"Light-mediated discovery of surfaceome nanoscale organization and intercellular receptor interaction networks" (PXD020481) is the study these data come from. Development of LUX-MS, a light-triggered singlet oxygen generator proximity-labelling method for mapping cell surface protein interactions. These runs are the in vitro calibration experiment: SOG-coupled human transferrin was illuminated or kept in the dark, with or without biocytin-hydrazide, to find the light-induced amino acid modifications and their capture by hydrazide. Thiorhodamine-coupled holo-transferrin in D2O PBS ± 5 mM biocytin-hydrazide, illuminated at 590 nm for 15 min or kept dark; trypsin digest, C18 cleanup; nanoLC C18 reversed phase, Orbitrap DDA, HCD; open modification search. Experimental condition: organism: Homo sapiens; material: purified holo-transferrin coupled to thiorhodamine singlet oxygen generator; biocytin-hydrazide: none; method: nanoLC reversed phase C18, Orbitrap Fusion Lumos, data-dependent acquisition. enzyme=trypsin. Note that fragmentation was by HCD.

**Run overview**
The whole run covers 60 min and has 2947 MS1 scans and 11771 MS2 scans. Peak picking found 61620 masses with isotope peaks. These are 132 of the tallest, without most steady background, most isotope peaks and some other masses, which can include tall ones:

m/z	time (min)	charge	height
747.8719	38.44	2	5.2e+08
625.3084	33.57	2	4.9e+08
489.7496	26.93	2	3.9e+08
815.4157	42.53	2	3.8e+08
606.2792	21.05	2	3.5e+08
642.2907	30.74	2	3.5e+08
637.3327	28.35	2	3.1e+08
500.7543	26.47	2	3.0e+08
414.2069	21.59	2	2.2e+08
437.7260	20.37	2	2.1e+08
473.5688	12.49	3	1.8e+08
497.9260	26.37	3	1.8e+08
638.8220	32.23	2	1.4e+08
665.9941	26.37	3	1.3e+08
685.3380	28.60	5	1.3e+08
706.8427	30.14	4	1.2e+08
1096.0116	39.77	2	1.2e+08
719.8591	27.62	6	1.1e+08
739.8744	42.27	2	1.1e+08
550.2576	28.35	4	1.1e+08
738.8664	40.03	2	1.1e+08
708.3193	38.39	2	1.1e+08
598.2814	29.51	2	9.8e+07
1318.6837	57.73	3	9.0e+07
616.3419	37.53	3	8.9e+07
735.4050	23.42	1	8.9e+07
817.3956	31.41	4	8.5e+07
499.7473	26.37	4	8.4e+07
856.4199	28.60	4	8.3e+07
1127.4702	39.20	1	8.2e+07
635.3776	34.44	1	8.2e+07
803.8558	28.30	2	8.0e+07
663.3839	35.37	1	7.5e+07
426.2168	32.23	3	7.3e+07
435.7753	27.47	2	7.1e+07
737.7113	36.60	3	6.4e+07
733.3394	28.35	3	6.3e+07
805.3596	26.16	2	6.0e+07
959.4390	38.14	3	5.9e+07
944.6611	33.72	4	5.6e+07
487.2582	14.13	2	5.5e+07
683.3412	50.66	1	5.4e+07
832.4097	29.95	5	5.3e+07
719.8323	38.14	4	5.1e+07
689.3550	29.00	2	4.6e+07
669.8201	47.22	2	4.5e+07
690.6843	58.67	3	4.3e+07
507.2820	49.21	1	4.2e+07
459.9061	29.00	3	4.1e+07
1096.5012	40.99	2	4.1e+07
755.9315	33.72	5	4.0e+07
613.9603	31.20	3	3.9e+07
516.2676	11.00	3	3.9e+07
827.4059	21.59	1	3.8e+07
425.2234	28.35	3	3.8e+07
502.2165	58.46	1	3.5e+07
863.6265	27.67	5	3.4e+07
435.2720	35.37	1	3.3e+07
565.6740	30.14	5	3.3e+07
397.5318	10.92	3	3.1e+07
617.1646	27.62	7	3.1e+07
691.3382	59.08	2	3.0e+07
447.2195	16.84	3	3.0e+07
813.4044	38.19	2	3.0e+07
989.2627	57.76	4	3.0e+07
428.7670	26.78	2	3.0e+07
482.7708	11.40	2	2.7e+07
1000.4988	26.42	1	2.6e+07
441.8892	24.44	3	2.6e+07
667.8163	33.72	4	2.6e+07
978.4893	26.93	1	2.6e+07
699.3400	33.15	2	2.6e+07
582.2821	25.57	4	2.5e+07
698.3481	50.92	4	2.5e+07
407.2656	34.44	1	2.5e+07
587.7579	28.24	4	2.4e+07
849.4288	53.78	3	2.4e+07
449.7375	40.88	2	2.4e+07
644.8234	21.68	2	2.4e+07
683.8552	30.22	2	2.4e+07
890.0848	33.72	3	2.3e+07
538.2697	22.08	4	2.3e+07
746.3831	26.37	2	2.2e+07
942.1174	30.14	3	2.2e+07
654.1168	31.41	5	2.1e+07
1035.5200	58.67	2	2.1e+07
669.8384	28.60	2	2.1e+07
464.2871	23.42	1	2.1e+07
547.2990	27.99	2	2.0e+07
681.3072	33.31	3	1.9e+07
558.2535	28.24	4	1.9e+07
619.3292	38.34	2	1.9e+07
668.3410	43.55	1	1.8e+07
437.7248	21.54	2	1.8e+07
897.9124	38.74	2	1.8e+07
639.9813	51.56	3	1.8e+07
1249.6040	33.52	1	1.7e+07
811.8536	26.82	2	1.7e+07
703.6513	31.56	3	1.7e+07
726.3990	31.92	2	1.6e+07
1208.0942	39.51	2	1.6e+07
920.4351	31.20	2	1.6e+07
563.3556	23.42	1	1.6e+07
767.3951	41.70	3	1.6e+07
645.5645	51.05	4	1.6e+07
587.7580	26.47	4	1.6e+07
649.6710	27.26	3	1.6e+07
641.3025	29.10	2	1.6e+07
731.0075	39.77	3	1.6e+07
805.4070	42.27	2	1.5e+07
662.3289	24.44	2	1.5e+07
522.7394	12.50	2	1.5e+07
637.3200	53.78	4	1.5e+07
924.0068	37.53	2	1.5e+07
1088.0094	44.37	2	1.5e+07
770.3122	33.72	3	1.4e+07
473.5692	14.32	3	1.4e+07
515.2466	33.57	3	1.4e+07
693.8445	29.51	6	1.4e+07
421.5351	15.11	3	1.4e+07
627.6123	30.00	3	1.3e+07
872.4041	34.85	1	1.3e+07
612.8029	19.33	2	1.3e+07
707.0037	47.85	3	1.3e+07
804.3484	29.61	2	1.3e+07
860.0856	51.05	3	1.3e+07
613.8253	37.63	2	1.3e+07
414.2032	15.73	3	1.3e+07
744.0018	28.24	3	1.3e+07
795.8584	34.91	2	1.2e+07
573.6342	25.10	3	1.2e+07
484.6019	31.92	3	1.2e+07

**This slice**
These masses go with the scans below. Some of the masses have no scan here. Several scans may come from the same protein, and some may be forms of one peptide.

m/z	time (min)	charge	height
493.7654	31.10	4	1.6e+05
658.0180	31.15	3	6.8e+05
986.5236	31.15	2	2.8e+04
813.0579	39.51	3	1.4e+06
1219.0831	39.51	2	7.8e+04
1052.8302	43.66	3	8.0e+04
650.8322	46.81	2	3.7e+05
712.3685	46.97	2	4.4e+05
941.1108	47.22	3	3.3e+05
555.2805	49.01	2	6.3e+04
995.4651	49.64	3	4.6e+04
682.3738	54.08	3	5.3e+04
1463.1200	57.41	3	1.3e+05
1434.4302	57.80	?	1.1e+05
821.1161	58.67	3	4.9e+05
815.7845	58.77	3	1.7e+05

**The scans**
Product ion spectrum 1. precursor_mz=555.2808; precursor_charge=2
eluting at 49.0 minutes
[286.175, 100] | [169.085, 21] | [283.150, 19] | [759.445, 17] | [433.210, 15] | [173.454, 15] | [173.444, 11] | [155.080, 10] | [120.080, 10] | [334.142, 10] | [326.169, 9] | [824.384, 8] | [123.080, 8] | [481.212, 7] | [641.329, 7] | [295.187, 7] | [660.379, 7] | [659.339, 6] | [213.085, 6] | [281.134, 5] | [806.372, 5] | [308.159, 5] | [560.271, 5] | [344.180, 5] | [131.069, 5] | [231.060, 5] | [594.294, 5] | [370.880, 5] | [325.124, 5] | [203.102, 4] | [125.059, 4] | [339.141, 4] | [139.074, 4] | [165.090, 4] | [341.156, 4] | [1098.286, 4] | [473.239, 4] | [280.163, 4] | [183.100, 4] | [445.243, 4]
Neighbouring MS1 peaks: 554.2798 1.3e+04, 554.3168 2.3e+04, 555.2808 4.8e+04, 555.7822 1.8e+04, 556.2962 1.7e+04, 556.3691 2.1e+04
What it could be:
1. ETLFSVM[Oxidation]PGL, probability 0.80
Peak labels:
ion	m/z
y3 +PGL	286.175
y4 +M[Oxidation]	433.210
b3 +ETL	344.180
b7	824.384
b2-H2O	213.085
b3-H2O	326.169
b4-H2O	473.239
b5-H2O	560.271
b6-H2O	659.339
b7-H2O	806.372
a2	203.102
int PG	155.080
int SVM[Oxidation]	334.142
int FSVM[Oxidation]	481.212
imm(F)	120.080

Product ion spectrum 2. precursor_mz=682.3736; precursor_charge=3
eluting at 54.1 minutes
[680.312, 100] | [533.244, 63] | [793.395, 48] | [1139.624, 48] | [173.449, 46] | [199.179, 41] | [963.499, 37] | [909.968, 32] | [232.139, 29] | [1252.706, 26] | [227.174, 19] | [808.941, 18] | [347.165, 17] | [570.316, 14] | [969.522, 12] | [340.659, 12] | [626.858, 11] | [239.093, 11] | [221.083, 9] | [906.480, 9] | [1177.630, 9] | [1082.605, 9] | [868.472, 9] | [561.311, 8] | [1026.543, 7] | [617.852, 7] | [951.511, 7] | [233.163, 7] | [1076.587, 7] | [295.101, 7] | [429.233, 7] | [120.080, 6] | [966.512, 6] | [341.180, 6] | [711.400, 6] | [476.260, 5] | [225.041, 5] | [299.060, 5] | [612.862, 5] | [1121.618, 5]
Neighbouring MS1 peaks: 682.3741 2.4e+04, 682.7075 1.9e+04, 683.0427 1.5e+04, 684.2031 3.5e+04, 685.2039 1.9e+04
What it could be:
1. LLSDPDKVTIGLLFWDGR, probability 0.99
Peak labels:
ion	m/z
y2 +GR	232.139
y3 +D	347.165
y4 +W	533.244
y5 +F	680.312
y5^2	340.659
y6 +L	793.395
y7 +L	906.480
y8 +G	963.499
y9 +I	1076.587
y10 +T	1177.630
y14^2	808.941
y16^2 +SD	909.968
y17^2 +L	966.512
b2 +LL	227.174
b4 +SD	429.233
b8	868.472
b9 +T	969.522
b10 +I	1082.605
b11 +G	1139.624
b11^2	570.316
b12 +L	1252.706
b12^2	626.858
b9-H2O	951.511
b9-H2O^2	476.260
b11-H2O	1121.618
b11-H2O^2	561.311
b12-H2O^2	617.852
a2	199.179
int PDK	341.180
imm(F)	120.080

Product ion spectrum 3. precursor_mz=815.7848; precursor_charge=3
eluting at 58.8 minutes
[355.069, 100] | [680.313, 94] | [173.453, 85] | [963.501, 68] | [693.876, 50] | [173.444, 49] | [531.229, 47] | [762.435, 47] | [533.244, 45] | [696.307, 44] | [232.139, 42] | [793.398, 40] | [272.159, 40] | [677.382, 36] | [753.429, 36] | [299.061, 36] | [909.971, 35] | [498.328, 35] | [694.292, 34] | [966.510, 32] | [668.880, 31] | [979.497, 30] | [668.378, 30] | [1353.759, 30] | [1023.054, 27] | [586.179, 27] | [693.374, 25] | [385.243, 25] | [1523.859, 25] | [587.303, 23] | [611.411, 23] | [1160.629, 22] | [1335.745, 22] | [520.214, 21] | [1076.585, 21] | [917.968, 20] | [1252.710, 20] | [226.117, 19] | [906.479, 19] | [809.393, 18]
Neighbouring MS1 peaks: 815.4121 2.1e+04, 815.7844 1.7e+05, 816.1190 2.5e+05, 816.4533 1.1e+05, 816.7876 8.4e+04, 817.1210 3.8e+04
What it could be: not identified

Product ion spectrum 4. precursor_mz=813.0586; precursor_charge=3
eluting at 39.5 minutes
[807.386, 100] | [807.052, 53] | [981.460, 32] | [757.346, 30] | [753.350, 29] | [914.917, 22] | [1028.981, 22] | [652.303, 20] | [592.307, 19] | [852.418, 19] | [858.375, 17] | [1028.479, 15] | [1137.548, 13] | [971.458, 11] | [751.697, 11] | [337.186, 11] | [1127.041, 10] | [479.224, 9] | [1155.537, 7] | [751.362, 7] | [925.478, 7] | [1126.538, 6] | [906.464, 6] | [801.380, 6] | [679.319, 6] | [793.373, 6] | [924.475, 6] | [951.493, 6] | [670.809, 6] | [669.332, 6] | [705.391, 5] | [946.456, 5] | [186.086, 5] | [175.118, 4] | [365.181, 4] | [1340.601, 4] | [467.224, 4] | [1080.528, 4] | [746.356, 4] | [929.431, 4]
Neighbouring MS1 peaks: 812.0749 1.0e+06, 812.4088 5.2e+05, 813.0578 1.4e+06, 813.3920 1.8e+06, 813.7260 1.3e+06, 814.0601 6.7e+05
What it could be:
1. QGPVNLLSDPEQGVEVTGQYER with a sodium ion in place of a proton (+21.982 Da); the site is not settled, probability 0.90
Peak labels:
ion	m/z
y1 +R	175.118
y3 +YE	467.224
y5 +GQ	652.303
y6 +T	753.350
y7 +V	852.418
y8 +E	981.460
y9 +V	1080.528
y10 +G	1137.548
y13^2 +PEQ	746.356
y15^2 +SD[Cation:Na]	858.375
y16^2 +L	914.917
y17^2 +L	971.458
y18^2 +N	1028.479
y20^2 +PV	1126.538
y20^3	751.362
b2 +QG	186.086
b9	946.456
b4-NH3	365.181
b5-NH3	479.224
b6-NH3	592.307
b7-NH3	705.391
b9-NH3	929.431
b13-NH3	1340.601
parent-H2O^3	807.052
parent-NH3^3	807.386
y20^3+i	751.697
y18^2+i	1028.981
y20^2+i	1127.041

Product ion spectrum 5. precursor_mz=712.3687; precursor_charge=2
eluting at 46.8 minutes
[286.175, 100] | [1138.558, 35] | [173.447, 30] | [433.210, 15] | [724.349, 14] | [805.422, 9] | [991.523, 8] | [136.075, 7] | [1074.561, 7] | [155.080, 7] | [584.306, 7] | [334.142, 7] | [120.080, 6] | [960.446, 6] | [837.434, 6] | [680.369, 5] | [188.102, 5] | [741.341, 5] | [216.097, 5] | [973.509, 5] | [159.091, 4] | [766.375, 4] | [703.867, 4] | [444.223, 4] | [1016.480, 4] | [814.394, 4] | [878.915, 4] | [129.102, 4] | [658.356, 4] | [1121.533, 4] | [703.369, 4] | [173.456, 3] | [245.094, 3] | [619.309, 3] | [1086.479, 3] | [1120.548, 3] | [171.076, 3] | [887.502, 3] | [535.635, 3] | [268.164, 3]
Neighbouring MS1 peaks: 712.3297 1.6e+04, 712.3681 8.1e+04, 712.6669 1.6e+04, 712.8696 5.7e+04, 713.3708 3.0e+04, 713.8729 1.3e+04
What it could be:
1. WKETLFSVM[Oxidation]PGL, probability 0.90
Peak labels:
ion	m/z
y3 +PGL	286.175
y4 +M[Oxidation]	433.210
y6 +SV	619.309
y7 +F	766.375
b3 +WKE	444.223
b5 +TL	658.356
b6 +F	805.422
b8 +SV	991.523
b9 +M[Oxidation]	1138.558
y3-H2O	268.164
b8-H2O	973.509
b9-CH4SO	1074.561
b9-H2O	1120.548
b9-NH3	1121.533
parent-CH4SO^2	680.369
int PG	155.080
int M[Oxidation]P	245.094
int SVM[Oxidation]	334.142
imm(F)	120.080
imm(W)	159.091

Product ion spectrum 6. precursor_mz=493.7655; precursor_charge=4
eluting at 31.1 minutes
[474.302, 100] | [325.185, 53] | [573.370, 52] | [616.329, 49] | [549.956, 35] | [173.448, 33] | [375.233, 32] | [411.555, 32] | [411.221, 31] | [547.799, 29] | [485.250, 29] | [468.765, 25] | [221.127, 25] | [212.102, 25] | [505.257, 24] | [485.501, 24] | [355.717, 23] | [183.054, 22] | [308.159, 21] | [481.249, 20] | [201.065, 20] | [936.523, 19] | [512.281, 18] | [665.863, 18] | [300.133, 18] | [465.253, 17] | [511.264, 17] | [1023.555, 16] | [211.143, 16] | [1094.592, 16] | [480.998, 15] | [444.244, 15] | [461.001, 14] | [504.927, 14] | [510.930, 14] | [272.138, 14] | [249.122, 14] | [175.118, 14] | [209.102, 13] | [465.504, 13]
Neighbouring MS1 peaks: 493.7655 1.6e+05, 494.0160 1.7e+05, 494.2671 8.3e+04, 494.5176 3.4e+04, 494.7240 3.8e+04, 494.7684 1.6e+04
What it could be:
1. NPLVW[Dioxidation]VHASPEHVVVTR, probability 0.90
Peak labels:
ion	m/z
y1 +R	175.118
y3 +VT	375.233
y4 +V	474.302
y5 +V	573.370
y6^2 +H	355.717
y8 +PE	936.523
y8^2	468.765
y9 +S	1023.555
y9^2	512.281
y10 +A	1094.592
y10^2	547.799
y11^2 +H	616.329
y11^3	411.221
y12^2 +V	665.863
y12^3	444.244
y14^3 +VW[Dioxidation]	549.956
y16^4 +PL	465.253
b2 +NP	212.102
b3 +L	325.185
b3-NH3	308.159
int HA	209.102
int PL	211.143
y11^3+i	411.555
y16^4+i	465.504

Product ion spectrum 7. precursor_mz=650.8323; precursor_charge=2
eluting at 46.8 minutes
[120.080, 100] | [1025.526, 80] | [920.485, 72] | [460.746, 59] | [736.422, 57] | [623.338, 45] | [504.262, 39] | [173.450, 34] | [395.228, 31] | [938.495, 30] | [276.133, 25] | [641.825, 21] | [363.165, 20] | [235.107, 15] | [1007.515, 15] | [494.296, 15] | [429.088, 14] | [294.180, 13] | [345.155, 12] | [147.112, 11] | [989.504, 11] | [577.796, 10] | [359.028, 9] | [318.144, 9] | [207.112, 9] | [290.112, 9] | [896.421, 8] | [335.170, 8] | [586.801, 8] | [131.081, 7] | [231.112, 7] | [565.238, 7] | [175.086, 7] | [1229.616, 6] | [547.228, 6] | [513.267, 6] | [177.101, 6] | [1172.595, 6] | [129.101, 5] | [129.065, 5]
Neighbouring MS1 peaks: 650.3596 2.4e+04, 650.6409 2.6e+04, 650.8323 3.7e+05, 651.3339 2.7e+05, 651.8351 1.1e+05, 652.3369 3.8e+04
What it could be:
1. AGFSW[Oxidation]IEVTFK, probability 0.90
Peak labels:
ion	m/z
y1 +K	147.112
y2 +F	294.180
y3 +T	395.228
y4 +V	494.296
y5 +E	623.338
y6 +I	736.422
y7 +W[Oxidation]	938.495
y8 +S	1025.526
y8^2	513.267
y9 +F	1172.595
y9^2	586.801
y10 +G	1229.616
b2 +AG	129.065
b3 +F	276.133
b4 +S	363.165
b5 +W[Oxidation]	565.238
y1-H2O	129.101
y7-H2O	920.485
y7-H2O^2	460.746
y8-H2O	1007.515
y8-H2O^2	504.262
y9-H2O^2	577.796
b4-H2O	345.155
b5-H2O	547.228
a4	335.170
parent-H2O^2	641.825
int FS-CO	207.112
int FS	235.107
int SW[Oxidation]	290.112
imm(F)	120.080

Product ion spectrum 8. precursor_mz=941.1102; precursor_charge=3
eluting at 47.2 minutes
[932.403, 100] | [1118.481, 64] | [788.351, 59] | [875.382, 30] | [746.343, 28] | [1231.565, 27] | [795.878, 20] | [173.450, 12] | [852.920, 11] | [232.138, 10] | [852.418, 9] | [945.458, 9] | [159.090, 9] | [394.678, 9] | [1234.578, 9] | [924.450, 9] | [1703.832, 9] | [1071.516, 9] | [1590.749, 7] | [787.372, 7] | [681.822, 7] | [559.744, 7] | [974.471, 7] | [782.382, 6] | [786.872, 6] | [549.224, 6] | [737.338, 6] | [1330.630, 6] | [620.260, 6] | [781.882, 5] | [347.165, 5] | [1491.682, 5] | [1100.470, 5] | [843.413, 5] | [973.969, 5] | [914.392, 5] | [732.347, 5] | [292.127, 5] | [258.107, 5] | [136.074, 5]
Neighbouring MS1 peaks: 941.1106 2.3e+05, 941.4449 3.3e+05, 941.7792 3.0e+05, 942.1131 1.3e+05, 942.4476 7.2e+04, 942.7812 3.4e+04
What it could be:
1. SSHVGGTLGQFYQEVLWGSPAASDDGR, probability 0.99
Peak labels:
ion	m/z
y2 +GR	232.138
y3 +D	347.165
y5 +SD	549.224
y6 +A	620.260
y8 +PA	788.351
y8^2	394.678
y9 +S	875.382
y10 +G	932.403
y11 +W	1118.481
y11^2	559.744
y12 +L	1231.565
y13 +V	1330.630
b10	924.450
b11 +F	1071.516
b12 +Y	1234.578
b13^2 +Q	681.822
b14 +E	1491.682
b14^2	746.343
b15 +V	1590.749
b15^2	795.878
b16 +L	1703.832
b16^2	852.418
b17^2 +W	945.458
b18^2 +G	973.969
y10-H2O	914.392
y11-H2O	1100.470
b14-H2O^2	737.338
b15-H2O^2	786.872
b15-NH3^2	787.372
b16-H2O^2	843.413
int QE	258.107
int YQ	292.127
imm(Y)	136.074
imm(W)	159.090
b16^2+i	852.920
b18^2+i	974.471

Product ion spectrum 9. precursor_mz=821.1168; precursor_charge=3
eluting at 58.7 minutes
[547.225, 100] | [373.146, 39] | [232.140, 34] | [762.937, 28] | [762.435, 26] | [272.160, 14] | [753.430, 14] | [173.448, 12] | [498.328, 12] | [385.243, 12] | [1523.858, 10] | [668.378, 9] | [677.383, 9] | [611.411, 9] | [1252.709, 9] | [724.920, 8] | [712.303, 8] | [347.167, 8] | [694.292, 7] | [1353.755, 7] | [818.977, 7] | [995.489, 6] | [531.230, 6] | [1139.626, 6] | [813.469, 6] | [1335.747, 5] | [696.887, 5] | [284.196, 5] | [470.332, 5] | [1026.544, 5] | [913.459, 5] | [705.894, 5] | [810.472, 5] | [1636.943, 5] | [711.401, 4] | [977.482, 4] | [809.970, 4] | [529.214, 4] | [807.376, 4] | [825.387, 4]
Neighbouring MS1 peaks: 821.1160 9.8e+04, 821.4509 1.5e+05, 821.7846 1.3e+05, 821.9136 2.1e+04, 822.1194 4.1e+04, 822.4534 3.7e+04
What it could be:
1. TGLLLLSDPDKVTIGLLFW[Dioxidation]DGR, probability 0.90
Peak labels:
ion	m/z
y2 +GR	232.140
y3 +D	347.167
y5 +FW[Dioxidation]	712.303
y6 +L	825.387
y8 +GL	995.489
b3 +TGL	272.160
b4 +L	385.243
b5 +L	498.328
b6 +L	611.411
b8 +SD	813.469
b12	1252.709
b13 +T	1353.755
b13^2	677.383
b15 +IG	1523.858
b15^2	762.435
b16 +L	1636.943
b16^2	818.977
y4-H2O	547.225
y5-H2O	694.292
y6-H2O	807.376
y8-H2O	977.482
b13-H2O	1335.747
b13-H2O^2	668.378
b14-H2O^2	724.920
b15-H2O^2	753.430
b16-H2O^2	809.970
a5	470.332
int GLL	284.196
b15^2+i	762.937
b16-H2O^2+i	810.472

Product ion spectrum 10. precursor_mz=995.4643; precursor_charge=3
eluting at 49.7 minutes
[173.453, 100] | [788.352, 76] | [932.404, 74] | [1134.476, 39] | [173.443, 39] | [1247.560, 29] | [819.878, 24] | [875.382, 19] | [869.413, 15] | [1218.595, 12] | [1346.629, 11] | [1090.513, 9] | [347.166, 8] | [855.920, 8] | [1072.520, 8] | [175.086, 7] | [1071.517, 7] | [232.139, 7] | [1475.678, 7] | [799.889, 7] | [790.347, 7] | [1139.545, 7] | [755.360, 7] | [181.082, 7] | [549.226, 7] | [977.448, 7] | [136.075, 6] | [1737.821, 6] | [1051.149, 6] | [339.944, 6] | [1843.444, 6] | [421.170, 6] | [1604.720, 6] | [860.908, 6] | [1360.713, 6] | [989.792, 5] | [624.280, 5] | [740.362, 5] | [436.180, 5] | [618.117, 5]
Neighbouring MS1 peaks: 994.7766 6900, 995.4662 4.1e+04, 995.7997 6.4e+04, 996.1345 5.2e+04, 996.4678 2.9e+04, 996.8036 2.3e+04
What it could be:
1. FSSHVGGTLGQFYQEVLW[Oxidation]GSPAASDDGR, probability 0.40
Peak labels:
ion	m/z
y2 +GR	232.139
y3 +D	347.166
y5 +SD	549.226
y8 +PAA	788.352
y9 +S	875.382
y10 +G	932.404
y11 +W[Oxidation]	1134.476
y12 +L	1247.560
y12^2	624.280
y13 +V	1346.629
y14 +E	1475.678
b11	1071.517
b12 +F	1218.595
b14^2 +YQ	755.360
b15^2 +E	819.878
b16 +V	1737.821
b16^2	869.413
b20-NH3^2	1090.513
parent-NH3^3	989.792
int YQE	421.170
imm(Y)	136.075
b11+i	1072.520

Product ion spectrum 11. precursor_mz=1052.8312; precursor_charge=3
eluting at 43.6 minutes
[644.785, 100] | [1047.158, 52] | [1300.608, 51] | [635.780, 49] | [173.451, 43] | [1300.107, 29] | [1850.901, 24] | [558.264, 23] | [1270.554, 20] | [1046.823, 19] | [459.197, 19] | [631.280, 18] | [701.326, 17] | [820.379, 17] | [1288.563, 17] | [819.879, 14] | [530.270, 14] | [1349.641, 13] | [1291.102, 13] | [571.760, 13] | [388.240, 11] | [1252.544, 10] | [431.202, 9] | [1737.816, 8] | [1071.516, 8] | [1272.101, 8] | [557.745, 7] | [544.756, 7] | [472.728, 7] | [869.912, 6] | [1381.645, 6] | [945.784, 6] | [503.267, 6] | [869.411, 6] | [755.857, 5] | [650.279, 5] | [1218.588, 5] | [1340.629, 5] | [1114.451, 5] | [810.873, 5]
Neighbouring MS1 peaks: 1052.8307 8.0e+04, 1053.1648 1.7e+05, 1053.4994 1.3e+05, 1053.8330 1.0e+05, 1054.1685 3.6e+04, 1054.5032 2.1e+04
What it could be:
1. FSSHVGGTLGQFYQEVLW[Dioxidation]GSPAASDDGRR, probability 0.40
Peak labels:
ion	m/z
y3 +GRR	388.240
y4 +D	503.267
y9^2	472.728
y11^2 +GS	544.756
y24^2	1300.107
y25^2 +V	1349.641
y26^3 +H	945.784
b4	459.197
b5 +V	558.264
b11	1071.516
b12 +F	1218.588
b13 +Y	1381.645
b15^2 +QE	819.879
b16 +V	1737.816
b16^2	869.411
b17 +L	1850.901
y12-H2O	1288.563
y12-H2O^2	644.785
y13-H2O^2	701.326
y24-H2O^2	1291.102
y25-H2O^2	1340.629
b15-H2O^2	810.873
a4	431.202
a5	530.270
parent-H2O^3	1046.823
parent-NH3^3	1047.158
b15^2+i	820.379
b16^2+i	869.912
y24^2+i	1300.608

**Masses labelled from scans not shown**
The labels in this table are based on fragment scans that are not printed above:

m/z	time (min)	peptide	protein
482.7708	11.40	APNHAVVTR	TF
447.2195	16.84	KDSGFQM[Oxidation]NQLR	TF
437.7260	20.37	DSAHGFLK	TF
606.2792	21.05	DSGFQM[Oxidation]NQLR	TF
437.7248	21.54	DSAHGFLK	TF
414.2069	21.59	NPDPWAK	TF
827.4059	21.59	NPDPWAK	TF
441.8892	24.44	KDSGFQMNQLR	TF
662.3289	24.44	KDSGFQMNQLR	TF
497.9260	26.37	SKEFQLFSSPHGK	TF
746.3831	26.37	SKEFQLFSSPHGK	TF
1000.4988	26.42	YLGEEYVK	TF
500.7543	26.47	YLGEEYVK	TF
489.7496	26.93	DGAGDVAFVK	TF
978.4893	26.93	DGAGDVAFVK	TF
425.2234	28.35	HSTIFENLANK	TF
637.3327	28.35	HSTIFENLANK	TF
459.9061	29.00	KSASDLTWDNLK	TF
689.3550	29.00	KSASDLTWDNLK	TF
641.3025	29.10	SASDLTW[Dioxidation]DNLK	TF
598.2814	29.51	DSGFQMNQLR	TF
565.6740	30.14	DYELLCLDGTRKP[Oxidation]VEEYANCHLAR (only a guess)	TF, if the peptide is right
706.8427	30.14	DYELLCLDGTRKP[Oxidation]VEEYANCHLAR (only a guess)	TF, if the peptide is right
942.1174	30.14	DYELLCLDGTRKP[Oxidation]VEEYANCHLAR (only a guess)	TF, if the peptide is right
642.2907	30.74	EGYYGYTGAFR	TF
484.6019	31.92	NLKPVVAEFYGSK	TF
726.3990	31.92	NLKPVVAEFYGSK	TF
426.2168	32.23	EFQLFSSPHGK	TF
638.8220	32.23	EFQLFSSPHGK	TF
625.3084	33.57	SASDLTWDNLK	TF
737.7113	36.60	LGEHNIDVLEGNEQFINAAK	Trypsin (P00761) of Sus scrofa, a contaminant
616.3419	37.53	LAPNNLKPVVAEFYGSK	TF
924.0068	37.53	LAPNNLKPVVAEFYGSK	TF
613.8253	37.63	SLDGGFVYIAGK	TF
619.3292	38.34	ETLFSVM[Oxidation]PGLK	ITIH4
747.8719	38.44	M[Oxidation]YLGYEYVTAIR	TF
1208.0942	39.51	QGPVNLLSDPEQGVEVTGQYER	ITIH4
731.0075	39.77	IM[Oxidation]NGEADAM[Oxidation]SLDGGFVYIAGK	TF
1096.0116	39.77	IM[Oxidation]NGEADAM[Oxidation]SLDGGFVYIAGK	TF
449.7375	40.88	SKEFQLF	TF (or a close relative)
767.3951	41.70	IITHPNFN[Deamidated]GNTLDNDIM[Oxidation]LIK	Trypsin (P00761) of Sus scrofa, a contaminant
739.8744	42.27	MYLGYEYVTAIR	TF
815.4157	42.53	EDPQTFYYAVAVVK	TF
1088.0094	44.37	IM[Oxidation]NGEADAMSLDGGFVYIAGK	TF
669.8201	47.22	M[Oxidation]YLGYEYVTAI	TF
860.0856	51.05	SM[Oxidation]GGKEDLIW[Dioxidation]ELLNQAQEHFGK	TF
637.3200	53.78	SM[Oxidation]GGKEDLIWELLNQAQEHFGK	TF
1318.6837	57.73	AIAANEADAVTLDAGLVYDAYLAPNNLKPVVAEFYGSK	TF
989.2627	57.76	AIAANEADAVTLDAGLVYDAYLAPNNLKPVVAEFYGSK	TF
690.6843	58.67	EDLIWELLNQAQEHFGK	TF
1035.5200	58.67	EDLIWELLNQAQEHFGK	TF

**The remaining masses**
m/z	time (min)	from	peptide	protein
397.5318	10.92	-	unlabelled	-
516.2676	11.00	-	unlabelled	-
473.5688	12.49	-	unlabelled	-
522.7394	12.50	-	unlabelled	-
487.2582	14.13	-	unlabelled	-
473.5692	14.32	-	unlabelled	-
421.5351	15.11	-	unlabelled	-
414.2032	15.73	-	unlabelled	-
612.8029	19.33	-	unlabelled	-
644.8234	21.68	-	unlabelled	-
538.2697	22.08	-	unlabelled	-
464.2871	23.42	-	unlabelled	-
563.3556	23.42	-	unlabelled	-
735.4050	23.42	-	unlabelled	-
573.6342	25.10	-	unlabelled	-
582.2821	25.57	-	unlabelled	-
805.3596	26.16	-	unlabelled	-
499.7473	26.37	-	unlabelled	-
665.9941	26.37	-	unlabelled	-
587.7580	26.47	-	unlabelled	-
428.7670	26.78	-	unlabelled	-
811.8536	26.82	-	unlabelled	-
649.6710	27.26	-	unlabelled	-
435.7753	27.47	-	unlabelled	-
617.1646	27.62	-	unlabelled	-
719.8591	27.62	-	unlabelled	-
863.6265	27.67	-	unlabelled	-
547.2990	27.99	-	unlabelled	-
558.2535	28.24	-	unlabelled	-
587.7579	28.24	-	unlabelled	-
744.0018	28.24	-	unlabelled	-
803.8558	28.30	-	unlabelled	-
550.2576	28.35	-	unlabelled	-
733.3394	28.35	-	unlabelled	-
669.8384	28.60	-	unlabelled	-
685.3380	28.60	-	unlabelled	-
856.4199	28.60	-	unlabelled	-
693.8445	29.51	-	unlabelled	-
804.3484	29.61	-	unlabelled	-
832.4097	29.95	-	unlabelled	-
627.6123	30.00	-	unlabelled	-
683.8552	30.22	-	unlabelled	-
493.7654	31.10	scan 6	NPLVW[Dioxidation]VHASPEHVVVTR	ITIH4
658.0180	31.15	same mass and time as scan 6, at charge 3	NPLVW[Dioxidation]VHASPEHVVVTR	ITIH4
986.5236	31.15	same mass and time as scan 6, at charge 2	NPLVW[Dioxidation]VHASPEHVVVTR	ITIH4
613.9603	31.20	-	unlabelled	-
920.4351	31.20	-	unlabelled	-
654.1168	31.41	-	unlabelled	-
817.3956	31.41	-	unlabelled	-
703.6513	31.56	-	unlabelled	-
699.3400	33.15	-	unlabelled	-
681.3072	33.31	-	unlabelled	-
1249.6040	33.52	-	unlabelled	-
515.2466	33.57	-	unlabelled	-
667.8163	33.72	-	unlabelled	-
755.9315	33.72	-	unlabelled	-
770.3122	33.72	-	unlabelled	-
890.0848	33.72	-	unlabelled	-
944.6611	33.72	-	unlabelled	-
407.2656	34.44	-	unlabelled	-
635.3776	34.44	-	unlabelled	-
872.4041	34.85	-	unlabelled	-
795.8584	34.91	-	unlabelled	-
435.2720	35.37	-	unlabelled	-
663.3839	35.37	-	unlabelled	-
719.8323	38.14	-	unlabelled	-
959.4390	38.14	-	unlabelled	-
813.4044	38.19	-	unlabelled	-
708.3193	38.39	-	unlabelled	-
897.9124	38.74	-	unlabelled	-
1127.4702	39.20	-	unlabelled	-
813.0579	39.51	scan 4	QGPVNLLSDPEQGVEVTGQYER and a sodium ion in place of a proton (+21.982 Da), position not fixed by the fragments	ITIH4
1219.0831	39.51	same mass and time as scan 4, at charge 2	QGPVNLLSDPEQGVEVTGQYER + a sodium ion in place of a proton (+21.982 Da) (site open)	ITIH4
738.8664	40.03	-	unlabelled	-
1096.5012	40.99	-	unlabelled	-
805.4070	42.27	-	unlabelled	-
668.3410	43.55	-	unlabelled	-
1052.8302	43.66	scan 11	FSSHVGGTLGQFYQEVLW[Dioxidation]GSPAASDDGRR (only a guess)	ITIH4, if the peptide is right
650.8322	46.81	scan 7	AGFSW[Oxidation]IEVTFK	ITIH4
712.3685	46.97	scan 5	WKETLFSVM[Oxidation]PGL	ITIH4
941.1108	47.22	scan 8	SSHVGGTLGQFYQEVLWGSPAASDDGR	ITIH4
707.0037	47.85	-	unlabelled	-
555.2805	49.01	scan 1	ETLFSVM[Oxidation]PGL (uncertain)	ITIH4, if the peptide is right
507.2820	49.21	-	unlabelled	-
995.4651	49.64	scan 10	FSSHVGGTLGQFYQEVLW[Oxidation]GSPAASDDGR (only a guess)	ITIH4, if the peptide is right
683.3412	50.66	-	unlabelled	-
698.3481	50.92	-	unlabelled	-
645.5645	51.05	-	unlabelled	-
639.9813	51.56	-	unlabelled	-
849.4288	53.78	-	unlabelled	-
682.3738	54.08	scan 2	LLSDPDKVTIGLLFWDGR	ITIH4
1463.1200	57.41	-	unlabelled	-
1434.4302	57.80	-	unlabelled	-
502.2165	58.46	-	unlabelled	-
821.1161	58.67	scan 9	TGLLLLSDPDKVTIGLLFW[Dioxidation]DGR	ITIH4
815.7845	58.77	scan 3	unlabelled	-
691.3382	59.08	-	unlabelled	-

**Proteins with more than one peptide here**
- Scans 2, 4, 5, 6, 7, 8 and 9: 7 peptides of Inter-alpha-trypsin inhibitor heavy chain H4 (ITIH4, Q14624). These scans cover residues 754-775, 778-805, 814-825, 832-853 and 868-894 of its 930 residues. Scans 1, 10 and 11 may belong here too.